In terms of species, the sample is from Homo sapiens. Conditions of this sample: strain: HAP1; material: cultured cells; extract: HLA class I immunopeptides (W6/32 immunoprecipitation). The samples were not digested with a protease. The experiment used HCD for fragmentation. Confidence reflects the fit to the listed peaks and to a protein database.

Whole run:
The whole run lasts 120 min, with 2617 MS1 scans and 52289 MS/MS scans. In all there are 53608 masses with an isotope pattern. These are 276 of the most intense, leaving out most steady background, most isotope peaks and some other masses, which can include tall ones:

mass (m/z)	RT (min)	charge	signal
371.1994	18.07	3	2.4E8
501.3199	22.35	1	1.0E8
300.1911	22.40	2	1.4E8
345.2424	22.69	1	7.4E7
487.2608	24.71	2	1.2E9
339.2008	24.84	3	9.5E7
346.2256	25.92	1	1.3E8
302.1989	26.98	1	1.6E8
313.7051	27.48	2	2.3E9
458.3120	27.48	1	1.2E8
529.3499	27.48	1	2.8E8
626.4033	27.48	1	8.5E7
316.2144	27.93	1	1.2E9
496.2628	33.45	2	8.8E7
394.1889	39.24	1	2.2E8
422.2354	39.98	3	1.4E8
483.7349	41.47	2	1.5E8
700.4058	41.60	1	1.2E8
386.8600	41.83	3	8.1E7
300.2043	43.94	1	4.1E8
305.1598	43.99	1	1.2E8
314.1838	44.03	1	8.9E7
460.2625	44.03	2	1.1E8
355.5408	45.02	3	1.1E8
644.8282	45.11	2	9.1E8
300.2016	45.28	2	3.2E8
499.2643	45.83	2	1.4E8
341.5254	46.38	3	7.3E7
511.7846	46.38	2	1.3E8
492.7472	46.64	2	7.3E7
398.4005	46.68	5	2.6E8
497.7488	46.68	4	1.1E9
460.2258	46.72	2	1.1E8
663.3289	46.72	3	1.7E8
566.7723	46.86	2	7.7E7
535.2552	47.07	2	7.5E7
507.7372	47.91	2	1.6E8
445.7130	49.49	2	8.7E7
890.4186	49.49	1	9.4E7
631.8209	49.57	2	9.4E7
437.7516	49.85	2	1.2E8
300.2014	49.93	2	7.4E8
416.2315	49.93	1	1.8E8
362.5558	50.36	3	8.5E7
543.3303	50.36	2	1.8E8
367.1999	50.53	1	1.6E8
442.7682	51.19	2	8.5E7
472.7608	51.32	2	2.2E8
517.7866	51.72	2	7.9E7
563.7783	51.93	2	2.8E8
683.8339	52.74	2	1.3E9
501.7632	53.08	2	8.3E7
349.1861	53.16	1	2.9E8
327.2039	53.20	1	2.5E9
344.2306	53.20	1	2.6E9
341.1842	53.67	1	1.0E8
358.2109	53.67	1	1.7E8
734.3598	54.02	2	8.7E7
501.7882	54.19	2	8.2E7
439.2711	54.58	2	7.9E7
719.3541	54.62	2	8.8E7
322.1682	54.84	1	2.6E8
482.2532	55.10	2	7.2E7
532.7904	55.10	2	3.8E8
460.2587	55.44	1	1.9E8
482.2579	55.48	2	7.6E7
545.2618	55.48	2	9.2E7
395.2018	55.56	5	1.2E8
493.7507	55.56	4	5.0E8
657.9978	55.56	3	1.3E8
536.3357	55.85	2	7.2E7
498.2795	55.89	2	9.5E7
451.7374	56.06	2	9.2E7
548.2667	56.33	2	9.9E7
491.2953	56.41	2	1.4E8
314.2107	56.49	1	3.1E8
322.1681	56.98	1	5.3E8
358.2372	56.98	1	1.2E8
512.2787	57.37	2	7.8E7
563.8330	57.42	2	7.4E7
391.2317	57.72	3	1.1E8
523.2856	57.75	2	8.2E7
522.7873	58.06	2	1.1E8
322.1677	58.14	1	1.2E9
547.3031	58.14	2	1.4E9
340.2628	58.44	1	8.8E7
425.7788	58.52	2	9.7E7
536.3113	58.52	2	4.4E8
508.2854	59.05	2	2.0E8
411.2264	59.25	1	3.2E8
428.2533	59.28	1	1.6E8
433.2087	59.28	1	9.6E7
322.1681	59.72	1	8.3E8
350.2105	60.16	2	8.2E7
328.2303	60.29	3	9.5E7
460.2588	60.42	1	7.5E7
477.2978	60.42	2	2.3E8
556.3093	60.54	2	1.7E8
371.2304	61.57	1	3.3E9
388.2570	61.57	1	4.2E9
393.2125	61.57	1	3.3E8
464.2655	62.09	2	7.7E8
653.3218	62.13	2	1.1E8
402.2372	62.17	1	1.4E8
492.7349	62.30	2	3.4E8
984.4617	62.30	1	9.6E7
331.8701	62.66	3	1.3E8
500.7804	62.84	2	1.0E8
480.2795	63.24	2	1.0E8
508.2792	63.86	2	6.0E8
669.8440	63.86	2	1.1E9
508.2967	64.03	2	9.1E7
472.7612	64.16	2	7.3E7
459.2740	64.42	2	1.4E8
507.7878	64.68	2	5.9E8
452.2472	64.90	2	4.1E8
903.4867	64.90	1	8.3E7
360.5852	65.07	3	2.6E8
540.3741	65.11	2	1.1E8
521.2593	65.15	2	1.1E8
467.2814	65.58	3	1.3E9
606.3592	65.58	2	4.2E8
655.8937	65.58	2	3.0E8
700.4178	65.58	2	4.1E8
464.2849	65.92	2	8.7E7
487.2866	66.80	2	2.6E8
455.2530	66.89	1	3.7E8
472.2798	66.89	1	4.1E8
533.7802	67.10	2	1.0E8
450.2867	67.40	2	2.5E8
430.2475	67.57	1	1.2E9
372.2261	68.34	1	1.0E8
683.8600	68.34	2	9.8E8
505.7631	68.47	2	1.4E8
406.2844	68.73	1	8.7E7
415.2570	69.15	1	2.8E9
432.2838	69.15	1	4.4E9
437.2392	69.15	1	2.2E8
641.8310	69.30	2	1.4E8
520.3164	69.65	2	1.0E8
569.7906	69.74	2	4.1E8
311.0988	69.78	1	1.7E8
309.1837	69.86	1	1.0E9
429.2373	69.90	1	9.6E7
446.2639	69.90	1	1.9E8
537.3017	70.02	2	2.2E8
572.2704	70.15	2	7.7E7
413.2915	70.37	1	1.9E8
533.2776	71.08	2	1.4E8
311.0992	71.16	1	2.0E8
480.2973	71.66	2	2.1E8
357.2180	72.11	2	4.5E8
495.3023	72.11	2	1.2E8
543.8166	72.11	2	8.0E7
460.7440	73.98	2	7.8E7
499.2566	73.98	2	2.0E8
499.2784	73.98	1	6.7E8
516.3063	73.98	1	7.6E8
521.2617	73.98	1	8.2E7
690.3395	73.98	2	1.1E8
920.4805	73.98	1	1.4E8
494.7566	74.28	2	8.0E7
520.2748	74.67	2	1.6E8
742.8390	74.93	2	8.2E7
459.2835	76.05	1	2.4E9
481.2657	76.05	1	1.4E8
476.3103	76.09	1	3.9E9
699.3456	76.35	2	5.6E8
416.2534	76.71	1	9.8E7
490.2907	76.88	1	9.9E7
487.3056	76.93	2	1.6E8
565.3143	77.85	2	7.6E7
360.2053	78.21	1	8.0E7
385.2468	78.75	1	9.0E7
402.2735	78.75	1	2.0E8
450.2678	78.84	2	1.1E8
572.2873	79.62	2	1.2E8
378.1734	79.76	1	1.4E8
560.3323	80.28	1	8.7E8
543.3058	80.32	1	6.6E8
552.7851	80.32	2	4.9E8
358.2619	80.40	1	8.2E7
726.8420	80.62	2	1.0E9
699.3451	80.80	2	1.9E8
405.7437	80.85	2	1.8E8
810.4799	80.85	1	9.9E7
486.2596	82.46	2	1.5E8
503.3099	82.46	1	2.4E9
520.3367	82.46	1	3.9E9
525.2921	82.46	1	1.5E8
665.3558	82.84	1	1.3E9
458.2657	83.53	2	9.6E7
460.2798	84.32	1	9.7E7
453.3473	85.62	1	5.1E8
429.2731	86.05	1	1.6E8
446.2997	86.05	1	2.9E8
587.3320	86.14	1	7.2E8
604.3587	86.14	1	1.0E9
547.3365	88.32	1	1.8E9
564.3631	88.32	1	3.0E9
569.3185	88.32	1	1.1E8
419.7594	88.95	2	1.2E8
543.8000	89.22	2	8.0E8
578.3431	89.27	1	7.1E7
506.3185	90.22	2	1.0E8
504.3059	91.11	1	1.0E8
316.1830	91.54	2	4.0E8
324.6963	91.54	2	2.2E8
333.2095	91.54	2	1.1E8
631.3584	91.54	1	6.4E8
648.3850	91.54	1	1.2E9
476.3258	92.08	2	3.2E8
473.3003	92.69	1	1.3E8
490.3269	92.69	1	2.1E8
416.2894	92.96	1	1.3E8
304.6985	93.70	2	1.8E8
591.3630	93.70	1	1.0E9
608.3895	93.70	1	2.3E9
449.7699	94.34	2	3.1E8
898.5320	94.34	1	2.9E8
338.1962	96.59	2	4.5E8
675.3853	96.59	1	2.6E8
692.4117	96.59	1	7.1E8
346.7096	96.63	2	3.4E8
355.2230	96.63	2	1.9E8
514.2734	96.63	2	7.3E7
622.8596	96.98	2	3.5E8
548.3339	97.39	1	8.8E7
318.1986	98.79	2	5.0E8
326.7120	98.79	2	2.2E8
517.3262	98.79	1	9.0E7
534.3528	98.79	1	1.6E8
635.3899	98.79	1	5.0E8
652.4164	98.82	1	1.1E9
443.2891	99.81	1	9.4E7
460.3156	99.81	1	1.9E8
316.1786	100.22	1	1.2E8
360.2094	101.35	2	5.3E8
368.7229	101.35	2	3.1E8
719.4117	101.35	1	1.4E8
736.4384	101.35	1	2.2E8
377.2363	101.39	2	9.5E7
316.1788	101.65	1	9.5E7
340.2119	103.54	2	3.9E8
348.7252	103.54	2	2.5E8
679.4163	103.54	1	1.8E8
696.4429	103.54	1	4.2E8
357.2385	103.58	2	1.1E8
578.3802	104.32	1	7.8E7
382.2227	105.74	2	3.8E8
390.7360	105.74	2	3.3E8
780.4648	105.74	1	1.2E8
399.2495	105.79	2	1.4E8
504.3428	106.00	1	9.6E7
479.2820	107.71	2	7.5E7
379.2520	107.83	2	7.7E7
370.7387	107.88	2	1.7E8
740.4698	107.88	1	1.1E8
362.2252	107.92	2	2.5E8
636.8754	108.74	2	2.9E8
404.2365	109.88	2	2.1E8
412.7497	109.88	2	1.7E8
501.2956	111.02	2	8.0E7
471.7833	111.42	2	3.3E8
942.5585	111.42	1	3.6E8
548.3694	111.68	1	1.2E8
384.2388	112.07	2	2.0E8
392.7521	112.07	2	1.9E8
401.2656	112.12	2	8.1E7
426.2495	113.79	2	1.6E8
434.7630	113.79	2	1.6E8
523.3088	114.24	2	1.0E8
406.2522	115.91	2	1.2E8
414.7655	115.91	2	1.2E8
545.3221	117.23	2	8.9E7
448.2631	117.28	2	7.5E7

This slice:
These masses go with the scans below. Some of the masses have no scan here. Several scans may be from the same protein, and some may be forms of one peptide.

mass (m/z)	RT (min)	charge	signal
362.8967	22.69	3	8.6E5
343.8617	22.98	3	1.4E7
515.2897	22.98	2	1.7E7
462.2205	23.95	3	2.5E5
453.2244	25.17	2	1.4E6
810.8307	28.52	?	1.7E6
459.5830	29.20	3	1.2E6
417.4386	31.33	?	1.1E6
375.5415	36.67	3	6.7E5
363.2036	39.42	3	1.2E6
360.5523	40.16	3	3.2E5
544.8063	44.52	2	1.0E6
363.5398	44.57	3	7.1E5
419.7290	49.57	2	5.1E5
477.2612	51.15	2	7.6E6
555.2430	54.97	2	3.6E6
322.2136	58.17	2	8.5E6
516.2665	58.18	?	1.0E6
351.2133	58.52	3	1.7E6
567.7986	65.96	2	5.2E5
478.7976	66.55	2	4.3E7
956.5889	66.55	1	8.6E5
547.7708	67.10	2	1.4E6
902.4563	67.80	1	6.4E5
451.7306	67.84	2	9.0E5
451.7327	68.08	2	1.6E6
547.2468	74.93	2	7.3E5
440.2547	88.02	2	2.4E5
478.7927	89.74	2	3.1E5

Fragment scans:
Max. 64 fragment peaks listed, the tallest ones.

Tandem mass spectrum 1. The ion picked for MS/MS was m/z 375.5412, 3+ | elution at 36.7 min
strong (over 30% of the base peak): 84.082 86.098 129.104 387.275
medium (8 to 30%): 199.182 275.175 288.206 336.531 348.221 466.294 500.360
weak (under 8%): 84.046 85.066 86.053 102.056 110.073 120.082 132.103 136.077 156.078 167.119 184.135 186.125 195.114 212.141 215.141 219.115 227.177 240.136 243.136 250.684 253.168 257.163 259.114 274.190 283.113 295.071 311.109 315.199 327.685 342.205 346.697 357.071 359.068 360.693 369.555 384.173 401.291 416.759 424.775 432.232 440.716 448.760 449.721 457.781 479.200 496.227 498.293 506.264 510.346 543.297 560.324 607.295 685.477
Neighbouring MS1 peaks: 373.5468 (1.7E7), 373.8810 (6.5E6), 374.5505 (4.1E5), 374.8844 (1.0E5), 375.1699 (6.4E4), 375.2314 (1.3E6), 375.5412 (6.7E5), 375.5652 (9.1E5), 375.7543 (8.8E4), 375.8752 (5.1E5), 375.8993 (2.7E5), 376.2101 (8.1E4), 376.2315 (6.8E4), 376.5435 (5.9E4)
Annotation: 132.103 (y1 +L) | 327.685 (y5^2) | 449.721 (y7^2 +ED) | 506.264 (y8^2 +I) | 227.177 (b2 +LI) | 243.136 (y2-H2O) | 440.716 (y7-H2O^2) | 199.182 (a2) | 84.046 (imm E-H2O) | 84.082 (imm K-NH3) | 86.098 (imm L/I) | 102.056 (imm E) | 110.073 (imm H)
Sequences that fit:
1) LIEDHQKEL	strong, 85%
2) IIDQHEKEI	very weak, 10%
The evidence is split between these peptides.
Probably co-isolated: KM[Oxidation]YGKIIRV (3+), giving 274.190 (y2) | 387.275 (y3) | 496.227 (b4) | 500.360 (y4) | 685.477 (y6)

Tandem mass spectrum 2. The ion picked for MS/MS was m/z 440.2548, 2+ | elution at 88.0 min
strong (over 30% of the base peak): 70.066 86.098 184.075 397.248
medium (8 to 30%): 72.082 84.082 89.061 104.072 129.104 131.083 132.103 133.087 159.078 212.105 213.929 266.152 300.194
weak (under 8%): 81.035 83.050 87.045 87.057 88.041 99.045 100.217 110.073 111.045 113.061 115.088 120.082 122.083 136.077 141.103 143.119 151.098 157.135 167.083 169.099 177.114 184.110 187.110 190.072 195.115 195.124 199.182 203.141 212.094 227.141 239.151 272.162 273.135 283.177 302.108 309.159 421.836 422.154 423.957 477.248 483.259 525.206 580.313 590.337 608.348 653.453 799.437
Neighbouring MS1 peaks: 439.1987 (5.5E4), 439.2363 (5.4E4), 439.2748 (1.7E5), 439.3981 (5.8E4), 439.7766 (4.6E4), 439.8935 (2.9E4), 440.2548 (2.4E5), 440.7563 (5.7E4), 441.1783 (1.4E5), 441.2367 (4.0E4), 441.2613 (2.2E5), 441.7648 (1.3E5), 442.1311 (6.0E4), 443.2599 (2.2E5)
Annotation: 132.103 (y1 +L) | 203.141 (y2 +A) | 300.194 (y3 +P) | 397.248 (y4 +P) | 608.348 (y6 +PN) | 159.078 (b2 +SA) | 272.162 (b3 +L) | 483.259 (b5 +PN) | 580.313 (b6 +P) | 131.083 (a2) | 141.103 (int. PA-CO) | 169.099 (int. PA) | 184.110 (int. PN-CO) | 195.115 (int. PP) | 212.105 (int. PN) | 266.152 (int. PPA) | 309.159 (int. PNP) | 477.248 (int. PNPPA) | 70.066 (imm P) | 86.098 (imm L/I) | 87.057 (imm N)
Sequences that fit:
1) SALPNPPAL	very strong, 99%

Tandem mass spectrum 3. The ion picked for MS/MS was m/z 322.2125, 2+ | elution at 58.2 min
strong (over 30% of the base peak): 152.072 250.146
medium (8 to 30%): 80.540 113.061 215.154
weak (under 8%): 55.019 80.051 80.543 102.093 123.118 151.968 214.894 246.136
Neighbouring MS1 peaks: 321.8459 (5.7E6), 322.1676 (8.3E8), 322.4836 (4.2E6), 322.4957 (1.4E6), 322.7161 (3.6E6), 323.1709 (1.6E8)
Annotation: none made
Sequences that fit: none found

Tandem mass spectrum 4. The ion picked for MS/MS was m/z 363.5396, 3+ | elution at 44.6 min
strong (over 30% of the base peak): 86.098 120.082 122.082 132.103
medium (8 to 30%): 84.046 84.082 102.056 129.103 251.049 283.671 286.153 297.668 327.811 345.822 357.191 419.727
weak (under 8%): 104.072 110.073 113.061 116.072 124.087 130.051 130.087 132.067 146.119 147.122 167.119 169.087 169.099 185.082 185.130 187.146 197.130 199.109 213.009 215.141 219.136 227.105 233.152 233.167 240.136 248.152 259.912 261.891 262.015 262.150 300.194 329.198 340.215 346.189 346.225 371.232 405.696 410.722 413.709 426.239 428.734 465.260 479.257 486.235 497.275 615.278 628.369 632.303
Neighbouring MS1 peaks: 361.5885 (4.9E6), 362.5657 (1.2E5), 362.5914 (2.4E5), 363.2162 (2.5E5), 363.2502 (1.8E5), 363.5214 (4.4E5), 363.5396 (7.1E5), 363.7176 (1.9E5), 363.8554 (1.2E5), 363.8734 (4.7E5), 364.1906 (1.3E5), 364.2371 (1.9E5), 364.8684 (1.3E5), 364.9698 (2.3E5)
Annotation: 132.103 (y1 +L) | 233.152 (y2 +T) | 286.153 (b2 +RE) | 357.191 (b3 +A) | 486.235 (b4 +E) | 615.278 (b5 +E) | 428.734 (b7^2 +KL) | 479.257 (b8^2 +T) | 215.141 (y2-H2O) | 419.727 (b7-H2O^2) | 329.198 (a3) | 371.232 (int. EKL) | 84.046 (imm E-H2O) | 84.082 (imm K-NH3) | 86.098 (imm L/I) | 102.056 (imm E)
Sequences that fit:
1) REAEEKLTL	very strong, 99%

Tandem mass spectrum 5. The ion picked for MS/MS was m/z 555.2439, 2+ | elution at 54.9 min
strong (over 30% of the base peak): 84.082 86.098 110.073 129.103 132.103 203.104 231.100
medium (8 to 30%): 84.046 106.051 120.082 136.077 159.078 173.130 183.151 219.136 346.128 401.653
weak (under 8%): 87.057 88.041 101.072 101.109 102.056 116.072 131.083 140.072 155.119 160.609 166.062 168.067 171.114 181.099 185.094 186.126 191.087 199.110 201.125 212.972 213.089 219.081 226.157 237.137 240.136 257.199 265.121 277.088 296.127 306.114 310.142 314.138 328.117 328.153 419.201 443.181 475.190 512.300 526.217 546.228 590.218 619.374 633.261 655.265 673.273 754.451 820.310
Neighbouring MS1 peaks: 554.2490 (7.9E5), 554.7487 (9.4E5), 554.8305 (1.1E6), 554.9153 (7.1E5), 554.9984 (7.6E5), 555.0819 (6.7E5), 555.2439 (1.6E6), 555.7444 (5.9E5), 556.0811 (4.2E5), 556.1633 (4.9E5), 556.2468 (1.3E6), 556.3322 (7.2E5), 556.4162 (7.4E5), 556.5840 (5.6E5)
Annotation: 132.103 (y1 +L) | 219.136 (y2 +S) | 231.100 (b2 +TE) | 346.128 (b3 +D) | 443.181 (b4 +P) | 673.273 (b6 +TE) | 820.310 (b7 +M[Oxidation]) | 201.125 (y2-H2O) | 419.201 (y4-H2O) | 213.089 (b2-H2O) | 328.117 (b3-H2O) | 526.217 (b5-H2O) | 655.265 (b6-H2O) | 203.104 (a2) | 296.127 (int. DPT-H2O) | 306.114 (int. M[Oxidation]AS) | 310.142 (int. PTE-H2O) | 314.138 (int. DPT) | 328.153 (int. PTE) | 475.190 (int. PTEM[Oxidation]) | 546.228 (int. PTEM[Oxidation]A) | 633.261 (int. PTEM[Oxidation]AS) | 84.046 (imm E-H2O) | 86.098 (imm L/I) | 88.041 (imm D) | 102.056 (imm E)
Sequences that fit:
1) TEDPTEM[Oxidation]ASL	very strong, 99%

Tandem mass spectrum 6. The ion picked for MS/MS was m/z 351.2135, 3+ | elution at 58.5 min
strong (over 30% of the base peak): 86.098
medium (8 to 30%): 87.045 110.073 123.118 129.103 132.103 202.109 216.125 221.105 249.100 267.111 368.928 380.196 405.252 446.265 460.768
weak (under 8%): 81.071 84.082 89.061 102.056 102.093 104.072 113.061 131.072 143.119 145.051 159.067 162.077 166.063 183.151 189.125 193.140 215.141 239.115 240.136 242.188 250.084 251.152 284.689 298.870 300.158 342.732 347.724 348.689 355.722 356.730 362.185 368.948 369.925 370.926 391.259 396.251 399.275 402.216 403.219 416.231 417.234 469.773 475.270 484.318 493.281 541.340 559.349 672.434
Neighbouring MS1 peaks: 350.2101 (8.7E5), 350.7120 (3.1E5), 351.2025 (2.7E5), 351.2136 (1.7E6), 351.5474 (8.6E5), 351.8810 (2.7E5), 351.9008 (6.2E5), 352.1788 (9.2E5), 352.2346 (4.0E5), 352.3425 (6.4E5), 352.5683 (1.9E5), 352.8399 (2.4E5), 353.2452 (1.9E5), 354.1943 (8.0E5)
Annotation: 132.103 (y1 +L) | 189.125 (y2 +G) | 446.265 (y4 +KE) | 559.349 (y5 +L) | 672.434 (y6 +L) | 405.252 (y7^2 +H) | 469.773 (y8^2 +E) | 380.196 (b3 +LEH) | 493.281 (b4 +L) | 460.768 (b8^2) | 300.158 (y3-H2O) | 541.340 (y5-H2O) | 362.185 (b3-H2O) | 475.270 (b4-H2O) | 215.141 (a2) | 239.115 (int. EH-CO) | 242.188 (int. LK) | 249.100 (int. EH-H2O) | 251.152 (int. HL) | 267.111 (int. EH) | 484.318 (int. LLKE) | 84.082 (imm K-NH3) | 86.098 (imm L/I) | 102.056 (imm E) | 110.073 (imm H)
Sequences that fit:
1) LEHLLKEGL	very strong, 99%

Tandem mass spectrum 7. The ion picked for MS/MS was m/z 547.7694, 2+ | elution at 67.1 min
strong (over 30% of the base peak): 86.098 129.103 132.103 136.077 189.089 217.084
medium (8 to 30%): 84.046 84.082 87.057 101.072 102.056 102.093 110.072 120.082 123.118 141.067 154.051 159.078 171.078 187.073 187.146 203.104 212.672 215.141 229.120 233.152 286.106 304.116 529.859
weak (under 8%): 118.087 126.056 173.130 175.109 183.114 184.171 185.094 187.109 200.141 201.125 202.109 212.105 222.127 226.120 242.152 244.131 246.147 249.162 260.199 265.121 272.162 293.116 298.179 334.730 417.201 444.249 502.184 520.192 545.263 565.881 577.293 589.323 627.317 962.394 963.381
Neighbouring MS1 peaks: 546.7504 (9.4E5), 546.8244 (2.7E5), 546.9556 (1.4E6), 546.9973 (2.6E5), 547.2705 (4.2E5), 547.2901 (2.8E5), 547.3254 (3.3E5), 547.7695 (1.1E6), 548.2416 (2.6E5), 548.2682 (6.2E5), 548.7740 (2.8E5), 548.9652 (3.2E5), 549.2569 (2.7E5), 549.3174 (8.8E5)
Annotation: 132.103 (y1 +L) | 233.152 (y2 +T) | 217.084 (b2 +SE) | 304.116 (b3 +S) | 520.192 (b5 +TD) | 215.141 (y2-H2O) | 444.249 (y4-H2O) | 286.106 (b3-H2O) | 502.184 (b5-H2O) | 189.089 (a2) | 417.201 (int. STDL) | 84.046 (imm E-H2O) | 86.098 (imm L/I) | 101.072 (imm Q) | 102.056 (imm E)
Sequences that fit:
1) SESTDLQTTL	very strong, 99%

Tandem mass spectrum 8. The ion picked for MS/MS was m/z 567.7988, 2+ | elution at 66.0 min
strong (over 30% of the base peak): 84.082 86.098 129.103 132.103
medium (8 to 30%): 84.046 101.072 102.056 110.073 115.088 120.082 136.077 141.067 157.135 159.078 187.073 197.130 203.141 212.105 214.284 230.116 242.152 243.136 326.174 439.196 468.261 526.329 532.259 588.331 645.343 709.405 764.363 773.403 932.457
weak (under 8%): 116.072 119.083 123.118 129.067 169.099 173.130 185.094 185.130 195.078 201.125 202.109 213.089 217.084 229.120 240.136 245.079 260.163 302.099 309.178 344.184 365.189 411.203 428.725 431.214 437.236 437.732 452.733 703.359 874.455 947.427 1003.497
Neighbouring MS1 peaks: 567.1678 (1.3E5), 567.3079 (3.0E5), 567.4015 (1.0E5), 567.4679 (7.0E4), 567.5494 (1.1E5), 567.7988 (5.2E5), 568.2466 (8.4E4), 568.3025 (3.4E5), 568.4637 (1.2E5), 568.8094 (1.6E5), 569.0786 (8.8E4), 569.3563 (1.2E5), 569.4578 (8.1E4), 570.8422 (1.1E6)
Annotation: 132.103 (y1 +L) | 203.141 (y2 +A) | 439.196 (b4) | 764.363 (b7 +PID) | 431.214 (b8^2 +P) | 932.457 (b9 +A) | 1003.497 (b10 +A) | 185.130 (y2-H2O) | 213.089 (b2-H2O) | 411.203 (a4) | 240.136 (int. PAA) | 326.174 (int. PID) | 84.046 (imm E-H2O) | 86.098 (imm L/I) | 102.056 (imm E) | 110.073 (imm H)
Sequences that fit:
1) TEAHPIDPAAL	very strong, 99%

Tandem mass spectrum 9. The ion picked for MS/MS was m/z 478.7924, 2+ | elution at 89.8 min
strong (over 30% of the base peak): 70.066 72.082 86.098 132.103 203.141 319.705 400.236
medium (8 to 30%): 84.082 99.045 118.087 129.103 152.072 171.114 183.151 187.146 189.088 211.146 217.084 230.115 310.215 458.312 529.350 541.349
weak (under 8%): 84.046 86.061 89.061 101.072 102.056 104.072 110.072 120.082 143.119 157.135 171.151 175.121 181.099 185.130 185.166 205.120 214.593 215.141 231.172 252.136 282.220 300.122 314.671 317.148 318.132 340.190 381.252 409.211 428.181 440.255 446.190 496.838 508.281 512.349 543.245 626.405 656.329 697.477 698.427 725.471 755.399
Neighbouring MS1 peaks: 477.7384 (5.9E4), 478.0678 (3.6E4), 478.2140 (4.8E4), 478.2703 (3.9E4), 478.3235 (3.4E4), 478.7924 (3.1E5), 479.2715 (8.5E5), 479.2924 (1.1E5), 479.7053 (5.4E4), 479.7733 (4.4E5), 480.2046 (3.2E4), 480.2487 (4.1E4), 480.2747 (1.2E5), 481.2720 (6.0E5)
Annotation: none made
Sequences that fit: no reliable match
Seems to contain ions of: SETQPLVAL (2+), giving 132.103 (y1) | 203.141 (y2) | 217.084 (b2) | 318.132 (b3) | 446.190 (b4) | 512.349 (y5) | 543.245 (b5) | 656.329 (b6) | 755.399 (b7)

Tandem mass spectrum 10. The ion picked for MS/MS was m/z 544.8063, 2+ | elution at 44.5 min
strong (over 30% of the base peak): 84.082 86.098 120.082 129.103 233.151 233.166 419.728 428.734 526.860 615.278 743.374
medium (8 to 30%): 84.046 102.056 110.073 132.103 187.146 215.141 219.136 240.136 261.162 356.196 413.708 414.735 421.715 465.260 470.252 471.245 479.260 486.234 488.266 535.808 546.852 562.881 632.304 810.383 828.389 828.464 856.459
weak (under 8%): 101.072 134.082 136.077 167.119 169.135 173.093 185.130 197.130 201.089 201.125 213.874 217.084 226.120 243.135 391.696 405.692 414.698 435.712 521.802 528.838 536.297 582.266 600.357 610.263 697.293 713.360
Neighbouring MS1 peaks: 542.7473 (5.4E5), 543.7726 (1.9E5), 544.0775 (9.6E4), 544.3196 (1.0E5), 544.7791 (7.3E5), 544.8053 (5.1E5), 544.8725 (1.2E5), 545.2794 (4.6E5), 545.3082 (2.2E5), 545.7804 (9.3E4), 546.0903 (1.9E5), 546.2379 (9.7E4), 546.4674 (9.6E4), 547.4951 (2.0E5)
The same neutral mass as scan 4, in a different charge state and at about the same time. Shared peaks include that scan's b4, b5, b7^2, b8^2, y1 and y2.
Annotation: 132.103 (y1 +L) | 233.151 (y2 +T) | 486.234 (b4) | 615.278 (b5 +E) | 743.374 (b6 +K) | 856.459 (b7 +L) | 428.734 (b7^2) | 479.260 (b8^2 +T) | 215.141 (y2-H2O) | 419.728 (b7-H2O^2) | 470.252 (b8-H2O^2) | 828.464 (a7) | 536.297 (p-NH3^2) | 84.046 (imm E-H2O) | 84.082 (imm K-NH3) | 86.098 (imm L/I) | 102.056 (imm E)
Sequences that fit:
1) REAEEKLTL	very strong, 99%

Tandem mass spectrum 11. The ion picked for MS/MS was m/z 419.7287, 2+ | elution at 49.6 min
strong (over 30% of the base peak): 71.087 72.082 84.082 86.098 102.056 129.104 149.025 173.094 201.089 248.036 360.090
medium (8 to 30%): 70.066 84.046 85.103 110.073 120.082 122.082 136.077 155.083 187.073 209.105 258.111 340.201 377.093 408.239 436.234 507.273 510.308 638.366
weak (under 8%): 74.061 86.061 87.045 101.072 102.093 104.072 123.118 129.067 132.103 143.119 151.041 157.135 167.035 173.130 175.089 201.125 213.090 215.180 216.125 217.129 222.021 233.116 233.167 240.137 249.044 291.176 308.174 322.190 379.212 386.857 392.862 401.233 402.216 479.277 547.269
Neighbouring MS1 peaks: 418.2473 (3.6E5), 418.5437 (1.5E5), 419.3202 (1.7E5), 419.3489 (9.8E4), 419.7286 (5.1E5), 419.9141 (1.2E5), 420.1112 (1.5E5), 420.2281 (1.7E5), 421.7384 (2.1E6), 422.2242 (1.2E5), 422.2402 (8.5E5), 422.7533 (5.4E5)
Annotation: 132.103 (y1 +L) | 340.201 (y3 +HA) | 510.308 (y5 +GL) | 291.176 (y6^2 +A) | 638.366 (y7 +G) | 201.089 (b2 +AE) | 258.111 (b3 +G) | 322.190 (y3-H2O) | 173.094 (a2) | 308.174 (int. GLH) | 379.212 (int. AGLH) | 84.046 (imm E-H2O) | 86.098 (imm L/I) | 102.056 (imm E) | 110.073 (imm H)
Sequences that fit:
1) AEGAGLHAL	very strong, 99%

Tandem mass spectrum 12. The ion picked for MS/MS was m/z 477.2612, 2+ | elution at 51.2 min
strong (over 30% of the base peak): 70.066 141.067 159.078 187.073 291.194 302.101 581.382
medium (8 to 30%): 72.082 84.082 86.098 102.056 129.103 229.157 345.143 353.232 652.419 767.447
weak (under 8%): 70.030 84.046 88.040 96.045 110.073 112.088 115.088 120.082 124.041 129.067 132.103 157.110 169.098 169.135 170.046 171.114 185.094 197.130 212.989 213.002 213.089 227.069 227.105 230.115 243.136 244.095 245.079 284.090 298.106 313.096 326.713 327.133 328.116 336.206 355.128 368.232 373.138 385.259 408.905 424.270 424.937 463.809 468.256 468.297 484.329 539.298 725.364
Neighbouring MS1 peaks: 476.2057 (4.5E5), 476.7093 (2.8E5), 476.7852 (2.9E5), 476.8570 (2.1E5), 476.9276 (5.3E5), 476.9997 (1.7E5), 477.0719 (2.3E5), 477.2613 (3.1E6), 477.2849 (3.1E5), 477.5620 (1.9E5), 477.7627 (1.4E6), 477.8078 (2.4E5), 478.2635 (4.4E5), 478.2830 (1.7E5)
Annotation: 132.103 (y1 +L) | 229.157 (y2 +P) | 385.259 (y3 +R) | 484.329 (y4 +V) | 581.382 (y5 +P) | 291.194 (y5^2) | 652.419 (y6 +A) | 326.713 (y6^2) | 767.447 (y7 +D) | 187.073 (b2 +GE) | 302.101 (b3 +D) | 373.138 (b4 +A) | 725.364 (b7 +PVR) | 368.232 (y3-NH3) | 284.090 (b3-H2O) | 355.128 (b4-H2O) | 159.078 (a2) | 345.143 (a4) | 468.256 (p-H2O^2) | 169.098 (int. AP) | 169.135 (int. PV-CO) | 197.130 (int. PV) | 227.069 (int. ED-H2O) | 245.079 (int. ED) | 353.232 (int. PVR) | 424.270 (int. APVR) | 70.066 (imm P) | 72.082 (imm V) | 84.046 (imm E-H2O) | 86.098 (imm L/I) | 88.040 (imm D) | 102.056 (imm E) | 112.088 (imm R-NH3)
Sequences that fit:
1) GEDAPVRPL	very strong, 99%

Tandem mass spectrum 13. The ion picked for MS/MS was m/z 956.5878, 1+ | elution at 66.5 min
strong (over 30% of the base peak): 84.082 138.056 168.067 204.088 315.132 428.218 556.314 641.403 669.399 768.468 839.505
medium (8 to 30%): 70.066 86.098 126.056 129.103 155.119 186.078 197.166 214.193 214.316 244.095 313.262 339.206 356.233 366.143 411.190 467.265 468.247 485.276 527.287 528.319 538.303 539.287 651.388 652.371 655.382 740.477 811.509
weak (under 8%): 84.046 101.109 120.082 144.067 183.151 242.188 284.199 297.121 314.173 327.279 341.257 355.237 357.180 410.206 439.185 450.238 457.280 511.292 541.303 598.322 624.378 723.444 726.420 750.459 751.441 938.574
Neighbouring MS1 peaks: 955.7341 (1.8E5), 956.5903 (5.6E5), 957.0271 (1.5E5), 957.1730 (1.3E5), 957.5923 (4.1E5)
Annotation: 242.188 (b2 +KI) | 356.233 (b3 +N) | 485.276 (b4 +E) | 556.314 (b5 +A) | 669.399 (b6 +I) | 768.468 (b7 +V) | 839.505 (b8 +A) | 467.265 (b4-H2O) | 468.247 (b4-NH3) | 538.303 (b5-H2O) | 539.287 (b5-NH3) | 651.388 (b6-H2O) | 652.371 (b6-NH3) | 750.459 (b7-H2O) | 751.441 (b7-NH3) | 101.109 (a1) | 214.193 (a2) | 457.280 (a4) | 528.319 (a5) | 641.403 (a6) | 740.477 (a7) | 811.509 (a8) | 938.574 (p-H2O) | 284.199 (int. AIV) | 297.121 (int. NEA-H2O) | 314.173 (int. EAI) | 315.132 (int. NEA) | 355.237 (int. AIVA) | 357.180 (int. INE) | 428.218 (int. INEA) | 84.046 (imm E-H2O) | 84.082 (imm K-NH3) | 86.098 (imm L/I)
Sequences that fit:
1) KINEAIVAV	very strong, 99%

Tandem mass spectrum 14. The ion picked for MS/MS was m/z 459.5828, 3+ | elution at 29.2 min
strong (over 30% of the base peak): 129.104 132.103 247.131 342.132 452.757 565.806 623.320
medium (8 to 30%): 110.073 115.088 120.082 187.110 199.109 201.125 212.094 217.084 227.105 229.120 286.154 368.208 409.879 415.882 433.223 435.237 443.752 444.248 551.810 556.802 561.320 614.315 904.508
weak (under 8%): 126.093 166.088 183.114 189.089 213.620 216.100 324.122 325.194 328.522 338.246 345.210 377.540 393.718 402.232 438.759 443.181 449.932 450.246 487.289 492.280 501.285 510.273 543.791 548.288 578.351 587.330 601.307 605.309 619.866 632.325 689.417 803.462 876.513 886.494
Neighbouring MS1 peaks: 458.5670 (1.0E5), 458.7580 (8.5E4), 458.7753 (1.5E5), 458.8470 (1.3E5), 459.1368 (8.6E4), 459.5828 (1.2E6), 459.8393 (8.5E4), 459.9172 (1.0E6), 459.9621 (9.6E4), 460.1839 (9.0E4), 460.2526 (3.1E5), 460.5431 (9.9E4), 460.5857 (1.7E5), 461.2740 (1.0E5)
Annotation: 132.103 (y1 +L) | 247.131 (y2 +D) | 286.154 (b2 +RE) | 433.223 (b3 +F) | 561.320 (b4 +K) | 689.417 (b5 +K) | 345.210 (b5^2) | 803.462 (b6 +N) | 402.232 (b6^2) | 904.508 (b7 +T) | 452.757 (b7^2) | 501.285 (b8^2 +P) | 565.806 (b9^2 +E) | 623.320 (b10^2 +D) | 229.120 (y2-H2O) | 393.718 (b6-NH3^2) | 886.494 (b7-H2O) | 443.752 (b7-H2O^2) | 444.248 (b7-NH3^2) | 492.280 (b8-H2O^2) | 556.802 (b9-H2O^2) | 614.315 (b10-H2O^2) | 876.513 (a7) | 199.109 (int. TP) | 216.100 (int. NT) | 227.105 (int. PE) | 324.122 (int. PED-H2O) | 342.132 (int. PED) | 443.181 (int. TPED) | 120.082 (imm F)
Sequences that fit:
1) REFKKNTPEDL	very strong, 99%

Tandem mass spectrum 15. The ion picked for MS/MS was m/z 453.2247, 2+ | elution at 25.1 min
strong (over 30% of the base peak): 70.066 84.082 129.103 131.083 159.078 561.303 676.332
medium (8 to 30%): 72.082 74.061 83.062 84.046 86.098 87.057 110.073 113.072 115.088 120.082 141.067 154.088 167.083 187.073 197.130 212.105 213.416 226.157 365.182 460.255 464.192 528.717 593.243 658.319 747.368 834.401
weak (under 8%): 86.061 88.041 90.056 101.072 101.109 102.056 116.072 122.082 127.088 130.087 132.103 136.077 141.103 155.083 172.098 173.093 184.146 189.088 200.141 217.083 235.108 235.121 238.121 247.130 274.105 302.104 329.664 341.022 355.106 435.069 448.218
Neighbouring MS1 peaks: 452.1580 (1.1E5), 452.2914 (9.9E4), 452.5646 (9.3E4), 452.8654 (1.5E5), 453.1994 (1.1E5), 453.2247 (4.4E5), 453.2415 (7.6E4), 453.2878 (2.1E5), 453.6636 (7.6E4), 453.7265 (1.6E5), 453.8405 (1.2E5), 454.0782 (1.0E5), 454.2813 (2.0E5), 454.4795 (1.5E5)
Annotation: 132.103 (y1 +L) | 247.130 (y2 +D) | 460.255 (y4 +GR) | 561.303 (y5 +T) | 676.332 (y6 +D) | 747.368 (y7 +A) | 834.401 (y8 +S) | 159.078 (b2 +AS) | 658.319 (y6-H2O) | 329.664 (y6-H2O^2) | 365.182 (y7-H2O^2) | 141.067 (b2-H2O) | 212.105 (b3-H2O) | 131.083 (a2) | 187.073 (int. AD) | 189.088 (int. DT-CO) | 217.083 (int. DT) | 274.105 (int. SAD) | 74.061 (imm T) | 86.098 (imm L/I) | 88.041 (imm D)
Sequences that fit:
1) ASADTGRDL	very strong, 99%

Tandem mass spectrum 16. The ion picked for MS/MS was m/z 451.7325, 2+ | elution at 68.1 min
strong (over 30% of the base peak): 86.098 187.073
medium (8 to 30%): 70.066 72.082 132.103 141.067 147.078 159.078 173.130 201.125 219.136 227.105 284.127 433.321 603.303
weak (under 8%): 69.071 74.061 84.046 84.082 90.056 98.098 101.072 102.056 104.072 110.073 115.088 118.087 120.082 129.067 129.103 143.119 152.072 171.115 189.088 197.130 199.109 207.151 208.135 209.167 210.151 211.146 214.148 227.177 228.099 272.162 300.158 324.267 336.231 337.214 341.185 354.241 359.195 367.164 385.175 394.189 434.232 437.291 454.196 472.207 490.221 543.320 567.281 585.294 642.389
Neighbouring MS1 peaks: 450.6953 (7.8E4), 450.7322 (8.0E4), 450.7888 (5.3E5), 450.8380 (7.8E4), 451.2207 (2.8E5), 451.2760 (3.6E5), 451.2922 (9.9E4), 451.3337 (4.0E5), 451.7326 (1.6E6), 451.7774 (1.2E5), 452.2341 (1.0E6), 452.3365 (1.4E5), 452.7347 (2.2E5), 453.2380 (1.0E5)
Annotation: 132.103 (y1 +I) | 219.136 (y2 +S) | 603.303 (y6) | 187.073 (b2 +GE) | 300.158 (b3 +L) | 201.125 (y2-H2O) | 359.195 (y4-H2O) | 585.294 (y6-H2O) | 159.078 (a2) | 272.162 (a3) | 189.088 (int. TS) | 199.109 (int. PE-CO) | 211.146 (int. LP) | 227.105 (int. PE) | 284.127 (int. PEG) | 385.175 (int. PEGT) | 472.207 (int. PEGTS) | 70.066 (imm P) | 74.061 (imm T) | 84.046 (imm E-H2O) | 86.098 (imm L/I) | 102.056 (imm E)
Sequences that fit:
1) GELPEGTSI	very strong, 98%

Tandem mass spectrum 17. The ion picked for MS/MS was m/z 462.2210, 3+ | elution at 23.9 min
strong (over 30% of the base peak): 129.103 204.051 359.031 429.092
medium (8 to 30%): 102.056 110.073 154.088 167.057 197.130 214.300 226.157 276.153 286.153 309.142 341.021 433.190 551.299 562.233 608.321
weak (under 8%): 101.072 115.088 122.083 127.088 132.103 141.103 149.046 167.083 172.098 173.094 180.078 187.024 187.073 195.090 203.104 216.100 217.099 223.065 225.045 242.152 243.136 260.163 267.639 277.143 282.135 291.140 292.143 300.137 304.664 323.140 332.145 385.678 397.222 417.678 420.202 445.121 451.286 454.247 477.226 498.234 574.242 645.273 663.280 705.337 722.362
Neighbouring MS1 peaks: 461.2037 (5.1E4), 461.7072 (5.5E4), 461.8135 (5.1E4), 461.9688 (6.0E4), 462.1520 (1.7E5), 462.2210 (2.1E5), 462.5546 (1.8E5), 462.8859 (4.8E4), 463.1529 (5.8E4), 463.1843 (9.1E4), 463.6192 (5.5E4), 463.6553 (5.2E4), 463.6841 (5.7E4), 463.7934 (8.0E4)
Annotation: 132.103 (y1 +L) | 260.163 (y2 +Q) | 397.222 (y3 +H) | 454.247 (y4 +G) | 551.299 (y5 +P) | 276.153 (y5^2) | 608.321 (y6 +G) | 304.664 (y6^2) | 722.362 (y7 +N) | 286.153 (b2 +RE) | 433.190 (b3 +M[Oxidation]) | 217.099 (b3^2) | 562.233 (b4 +E) | 663.280 (b5 +T) | 332.145 (b5^2) | 417.678 (b7^2 +NG) | 242.152 (y2-H2O) | 243.136 (y2-NH3) | 267.639 (y5-NH3^2) | 705.337 (y7-NH3) | 498.234 (b4-CH4SO) | 645.273 (b5-H2O) | 323.140 (b5-H2O^2) | 292.143 (int. PGH) | 420.202 (int. PGHQ) | 101.072 (imm Q) | 102.056 (imm E) | 110.073 (imm H)
Sequences that fit:
1) REM[Oxidation]ETNGPGHQL	very strong, 99%

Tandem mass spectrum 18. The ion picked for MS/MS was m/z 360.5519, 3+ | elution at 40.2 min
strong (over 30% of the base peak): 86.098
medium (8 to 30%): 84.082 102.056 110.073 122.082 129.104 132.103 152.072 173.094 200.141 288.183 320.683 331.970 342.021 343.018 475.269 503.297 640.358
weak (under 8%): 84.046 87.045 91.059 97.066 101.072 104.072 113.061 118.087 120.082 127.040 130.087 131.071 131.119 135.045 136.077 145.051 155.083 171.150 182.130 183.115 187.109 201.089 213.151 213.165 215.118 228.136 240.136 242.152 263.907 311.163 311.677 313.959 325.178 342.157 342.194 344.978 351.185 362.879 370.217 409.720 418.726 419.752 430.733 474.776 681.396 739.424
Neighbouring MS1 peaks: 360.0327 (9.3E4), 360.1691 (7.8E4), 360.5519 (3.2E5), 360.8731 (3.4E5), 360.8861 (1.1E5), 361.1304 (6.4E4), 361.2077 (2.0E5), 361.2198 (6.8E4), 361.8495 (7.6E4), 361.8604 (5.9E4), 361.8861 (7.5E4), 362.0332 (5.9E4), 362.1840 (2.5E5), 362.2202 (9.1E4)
Annotation: 132.103 (y1 +L) | 503.297 (y4 +SRQ) | 640.358 (y5 +H) | 320.683 (y5^2) | 739.424 (y6 +V) | 370.217 (y6^2) | 419.752 (y7^2 +V) | 242.152 (b2 +LQ) | 474.776 (b8^2) | 311.677 (y5-H2O^2) | 475.269 (y8-NH3^2) | 200.141 (int. QV-CO) | 228.136 (int. QV) | 84.046 (imm Q-NH3) | 86.098 (imm L/I) | 101.072 (imm Q) | 110.073 (imm H)
Sequences that fit:
1) LQVVHSRQL	very strong, 99%

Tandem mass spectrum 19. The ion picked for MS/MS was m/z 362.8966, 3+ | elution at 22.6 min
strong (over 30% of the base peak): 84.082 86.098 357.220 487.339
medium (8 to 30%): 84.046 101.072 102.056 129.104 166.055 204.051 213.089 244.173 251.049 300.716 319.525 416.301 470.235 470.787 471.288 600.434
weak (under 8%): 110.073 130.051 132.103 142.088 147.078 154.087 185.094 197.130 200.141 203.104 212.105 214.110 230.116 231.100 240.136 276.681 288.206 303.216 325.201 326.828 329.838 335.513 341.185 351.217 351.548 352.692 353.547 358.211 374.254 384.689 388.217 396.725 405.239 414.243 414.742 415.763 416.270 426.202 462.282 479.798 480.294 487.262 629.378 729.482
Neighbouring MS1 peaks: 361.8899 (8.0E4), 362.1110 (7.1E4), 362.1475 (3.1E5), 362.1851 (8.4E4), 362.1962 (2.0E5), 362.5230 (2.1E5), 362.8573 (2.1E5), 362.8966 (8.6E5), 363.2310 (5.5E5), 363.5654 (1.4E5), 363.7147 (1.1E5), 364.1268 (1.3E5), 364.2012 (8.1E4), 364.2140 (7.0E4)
Annotation: 132.103 (y1 +L) | 288.206 (y2 +R) | 416.301 (y3 +K) | 487.339 (y4 +A) | 244.173 (y4^2) | 600.434 (y5 +I) | 300.716 (y5^2) | 415.763 (y7^2 +TE) | 479.798 (y8^2 +Q) | 358.211 (b3 +KQT) | 487.262 (b4 +E) | 200.141 (y3-NH3^2) | 470.787 (y8-H2O^2) | 240.136 (b2-NH3) | 341.185 (b3-NH3) | 470.235 (b4-NH3) | 357.220 (p-NH3^3) | 203.104 (int. TE-CO) | 212.105 (int. QT-H2O) | 213.089 (int. TE-H2O) | 230.116 (int. QT) | 231.100 (int. TE) | 84.046 (imm E-H2O) | 84.082 (imm K-NH3) | 86.098 (imm L/I) | 101.072 (imm Q) | 102.056 (imm E) | 416.270 (y7^2 isotope) | 480.294 (y8^2 isotope)
Sequences that fit:
1) KQTEIAKRL	very strong, 99%

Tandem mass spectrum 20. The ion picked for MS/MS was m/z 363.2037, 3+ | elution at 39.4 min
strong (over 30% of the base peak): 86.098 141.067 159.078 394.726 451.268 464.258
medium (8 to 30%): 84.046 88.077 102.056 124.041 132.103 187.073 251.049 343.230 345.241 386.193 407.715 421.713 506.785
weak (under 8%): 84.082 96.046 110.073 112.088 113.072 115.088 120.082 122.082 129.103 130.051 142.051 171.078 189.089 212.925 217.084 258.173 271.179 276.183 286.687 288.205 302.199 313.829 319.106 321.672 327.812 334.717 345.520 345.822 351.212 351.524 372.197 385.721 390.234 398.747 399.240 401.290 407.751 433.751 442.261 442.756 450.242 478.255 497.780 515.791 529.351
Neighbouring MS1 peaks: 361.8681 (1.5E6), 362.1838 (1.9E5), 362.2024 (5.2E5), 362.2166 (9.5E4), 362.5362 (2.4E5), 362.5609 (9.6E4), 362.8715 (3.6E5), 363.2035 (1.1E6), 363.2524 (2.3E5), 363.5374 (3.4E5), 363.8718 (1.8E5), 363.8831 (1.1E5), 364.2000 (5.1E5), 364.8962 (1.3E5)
Annotation: 132.103 (y1 +L) | 288.205 (y2 +R) | 401.290 (y3 +L) | 529.351 (y4 +Q) | 343.230 (y5^2 +R) | 407.751 (y6^2 +E) | 451.268 (y7^2 +S) | 515.791 (y8^2 +E) | 187.073 (b2 +GE) | 271.179 (y2-NH3) | 334.717 (y5-NH3^2) | 398.747 (y6-H2O^2) | 399.240 (y6-NH3^2) | 442.261 (y7-H2O^2) | 442.756 (y7-NH3^2) | 506.785 (y8-H2O^2) | 159.078 (a2) | 189.089 (int. ES-CO) | 217.084 (int. ES) | 84.046 (imm E-H2O) | 86.098 (imm L/I) | 102.056 (imm E) | 112.088 (imm R-NH3)
Sequences that fit:
1) GESERQLRL	very strong, 99%

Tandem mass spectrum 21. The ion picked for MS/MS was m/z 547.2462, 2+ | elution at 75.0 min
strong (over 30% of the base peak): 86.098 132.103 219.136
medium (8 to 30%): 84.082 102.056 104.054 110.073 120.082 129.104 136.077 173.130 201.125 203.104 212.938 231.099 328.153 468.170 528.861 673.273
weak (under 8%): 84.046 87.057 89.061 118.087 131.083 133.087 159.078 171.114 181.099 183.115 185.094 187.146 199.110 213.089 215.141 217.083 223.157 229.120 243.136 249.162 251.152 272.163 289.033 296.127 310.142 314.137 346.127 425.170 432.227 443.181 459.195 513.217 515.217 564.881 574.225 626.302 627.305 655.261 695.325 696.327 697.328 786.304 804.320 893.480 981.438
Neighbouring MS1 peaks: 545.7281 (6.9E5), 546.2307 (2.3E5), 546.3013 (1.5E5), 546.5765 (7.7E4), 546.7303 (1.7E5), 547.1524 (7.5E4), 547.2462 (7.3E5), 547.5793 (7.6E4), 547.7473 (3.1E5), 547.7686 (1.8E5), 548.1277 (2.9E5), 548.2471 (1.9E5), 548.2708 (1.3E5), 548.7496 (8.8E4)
Relative to scan 5, the neutral mass is about 16.00 Da lighter. The peaks in common include scan 5's b2, b3, b4, b6, y1 and y2. Shifted by that mass: scan 5's b7 to 804.320.
Annotation: 132.103 (y1 +L) | 219.136 (y2 +S) | 231.099 (b2 +TE) | 346.127 (b3 +D) | 443.181 (b4 +P) | 673.273 (b6 +TE) | 804.320 (b7 +M) | 201.125 (y2-H2O) | 272.163 (y3-H2O) | 213.089 (b2-H2O) | 425.170 (b4-H2O) | 655.261 (b6-H2O) | 786.304 (b7-H2O) | 203.104 (a2) | 131.083 (int. AS-CO) | 159.078 (int. AS) | 171.114 (int. PT-CO) | 181.099 (int. PT-H2O) | 199.110 (int. PT) | 296.127 (int. DPT-H2O) | 310.142 (int. PTE-H2O) | 314.137 (int. DPT) | 328.153 (int. PTE) | 459.195 (int. PTEM) | 84.046 (imm E-H2O) | 86.098 (imm L/I) | 102.056 (imm E) | 104.054 (imm M)
Sequences that fit:
1) TEDPTEMASL	very strong, 99%

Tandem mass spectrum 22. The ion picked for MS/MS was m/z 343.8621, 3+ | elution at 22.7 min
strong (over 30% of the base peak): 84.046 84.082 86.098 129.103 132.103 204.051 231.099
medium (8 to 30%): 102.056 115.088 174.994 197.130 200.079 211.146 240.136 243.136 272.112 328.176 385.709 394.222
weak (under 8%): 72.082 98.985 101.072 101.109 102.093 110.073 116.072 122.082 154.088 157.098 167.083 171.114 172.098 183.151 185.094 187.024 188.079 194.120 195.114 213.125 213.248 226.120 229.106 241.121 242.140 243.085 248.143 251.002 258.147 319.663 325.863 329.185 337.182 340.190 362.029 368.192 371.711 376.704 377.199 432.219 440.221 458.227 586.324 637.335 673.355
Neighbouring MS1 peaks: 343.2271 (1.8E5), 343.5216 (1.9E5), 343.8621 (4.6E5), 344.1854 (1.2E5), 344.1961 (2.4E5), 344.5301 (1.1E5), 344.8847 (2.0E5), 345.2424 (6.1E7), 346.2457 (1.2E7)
Annotation: 132.103 (y1 +L) | 258.147 (b2 +KE) | 329.185 (b3 +A) | 458.227 (b4 +E) | 586.324 (b5 +K) | 673.355 (b6 +S) | 337.182 (b6^2) | 385.709 (b7^2 +P) | 243.136 (y2-NH3) | 340.190 (y3-NH3) | 240.136 (b2-H2O) | 241.121 (b2-NH3) | 440.221 (b4-H2O) | 328.176 (b6-H2O^2) | 376.704 (b7-H2O^2) | 377.199 (b7-NH3^2) | 101.109 (a1) | 84.046 (imm E-H2O) | 84.082 (imm K-NH3) | 86.098 (imm L/I) | 101.072 (imm Q) | 102.056 (imm E)
Sequences that fit:
1) KEAEKSPQL	very strong, 99%

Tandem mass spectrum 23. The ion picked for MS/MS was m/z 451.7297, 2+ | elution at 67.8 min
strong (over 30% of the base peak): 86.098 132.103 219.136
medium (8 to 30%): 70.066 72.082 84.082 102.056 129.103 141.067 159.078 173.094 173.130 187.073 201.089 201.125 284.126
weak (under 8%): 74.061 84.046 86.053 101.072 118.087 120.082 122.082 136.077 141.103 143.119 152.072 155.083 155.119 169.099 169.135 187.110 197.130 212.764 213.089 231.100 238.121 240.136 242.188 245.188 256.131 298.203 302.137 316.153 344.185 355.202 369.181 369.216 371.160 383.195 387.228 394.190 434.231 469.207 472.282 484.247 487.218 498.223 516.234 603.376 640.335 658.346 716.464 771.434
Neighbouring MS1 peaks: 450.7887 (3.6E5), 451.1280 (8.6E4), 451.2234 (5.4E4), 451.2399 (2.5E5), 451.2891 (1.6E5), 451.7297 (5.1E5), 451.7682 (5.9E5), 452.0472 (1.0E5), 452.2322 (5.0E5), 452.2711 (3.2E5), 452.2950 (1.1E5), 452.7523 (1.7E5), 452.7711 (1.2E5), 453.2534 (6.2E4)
Annotation: 132.103 (y1 +L) | 219.136 (y2 +S) | 387.228 (y4 +PA) | 201.089 (b2 +AE) | 302.137 (b3 +T) | 516.234 (b5 +VD) | 201.125 (y2-H2O) | 369.216 (y4-H2O) | 484.247 (y5-H2O) | 284.126 (b3-H2O) | 383.195 (b4-H2O) | 498.223 (b5-H2O) | 173.094 (a2) | 141.067 (int. AS-H2O) | 141.103 (int. PA-CO) | 159.078 (int. AS) | 169.099 (int. PA) | 213.089 (int. DP) | 231.100 (int. ET) | 238.121 (int. PAS-H2O) | 256.131 (int. PAS) | 316.153 (int. TVD) | 371.160 (int. DPAS) | 70.066 (imm P) | 72.082 (imm V) | 74.061 (imm T) | 84.046 (imm E-H2O) | 86.098 (imm L/I) | 102.056 (imm E)
Sequences that fit:
1) AETVDPASL	very strong, 99%

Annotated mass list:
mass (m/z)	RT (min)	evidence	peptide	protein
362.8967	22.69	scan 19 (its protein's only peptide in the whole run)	KQTEIAKRL	TLE3 (or a close relative) (rests on one peptide)
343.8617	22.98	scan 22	KEAEKSPQL	WRAP73
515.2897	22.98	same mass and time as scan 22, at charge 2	KEAEKSPQL	WRAP73
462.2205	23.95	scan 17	REM[Oxidation]ETNGPGHQL	ATR
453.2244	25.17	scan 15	ASADTGRDL	SPTBN2
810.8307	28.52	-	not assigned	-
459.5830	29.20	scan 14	REFKKNTPEDL	CUX1
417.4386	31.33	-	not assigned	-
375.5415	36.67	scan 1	LIEDHQKEL	PCNT
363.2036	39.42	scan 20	GESERQLRL	ATAD2 (or a close relative)
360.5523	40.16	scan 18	LQVVHSRQL	SLC38A10
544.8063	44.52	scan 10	REAEEKLTL	PCNT
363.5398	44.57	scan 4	REAEEKLTL	PCNT
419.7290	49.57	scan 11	AEGAGLHAL	DENND4B
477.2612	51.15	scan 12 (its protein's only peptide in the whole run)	GEDAPVRPL	P4HTM (rests on one peptide)
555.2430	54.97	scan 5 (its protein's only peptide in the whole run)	TEDPTEM[Oxidation]ASL	FAM174C (rests on one peptide)
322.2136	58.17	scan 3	not assigned	-
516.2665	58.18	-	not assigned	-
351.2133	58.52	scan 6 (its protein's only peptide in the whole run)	LEHLLKEGL	SNF8 (rests on one peptide)
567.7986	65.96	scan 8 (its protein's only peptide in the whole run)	TEAHPIDPAAL	EDEM2 (rests on one peptide)
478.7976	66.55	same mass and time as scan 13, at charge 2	KINEAIVAV	RTRAF
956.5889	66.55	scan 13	KINEAIVAV	RTRAF
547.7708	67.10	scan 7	SESTDLQTTL	ATR
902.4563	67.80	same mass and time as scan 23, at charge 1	AETVDPASL	FSCN1
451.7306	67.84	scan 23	AETVDPASL	FSCN1
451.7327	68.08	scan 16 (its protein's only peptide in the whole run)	GELPEGTSI	PURB (rests on one peptide)
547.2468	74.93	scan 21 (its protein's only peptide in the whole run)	TEDPTEMASL	FAM174C (rests on one peptide)
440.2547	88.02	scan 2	SALPNPPAL	CUX1
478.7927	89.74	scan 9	not assigned	-

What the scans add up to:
- Scans 1, 4 and 10: 2 peptides of Pericentrin (PCNT, O95613). These scans cover residues 723-731 and 761-769 of its 3336 residues.
- Scans 2 and 14: 2 peptides of Homeobox protein cut-like 1 (CUX1, P39880). These scans cover residues 39-49 and 776-784 of its 1505 residues.
- Scans 7 and 17: 2 peptides of Serine/threonine-protein kinase ATR (ATR, Q13535). These scans cover residues 1276-1285 and 1431-1442 of its 2644 residues.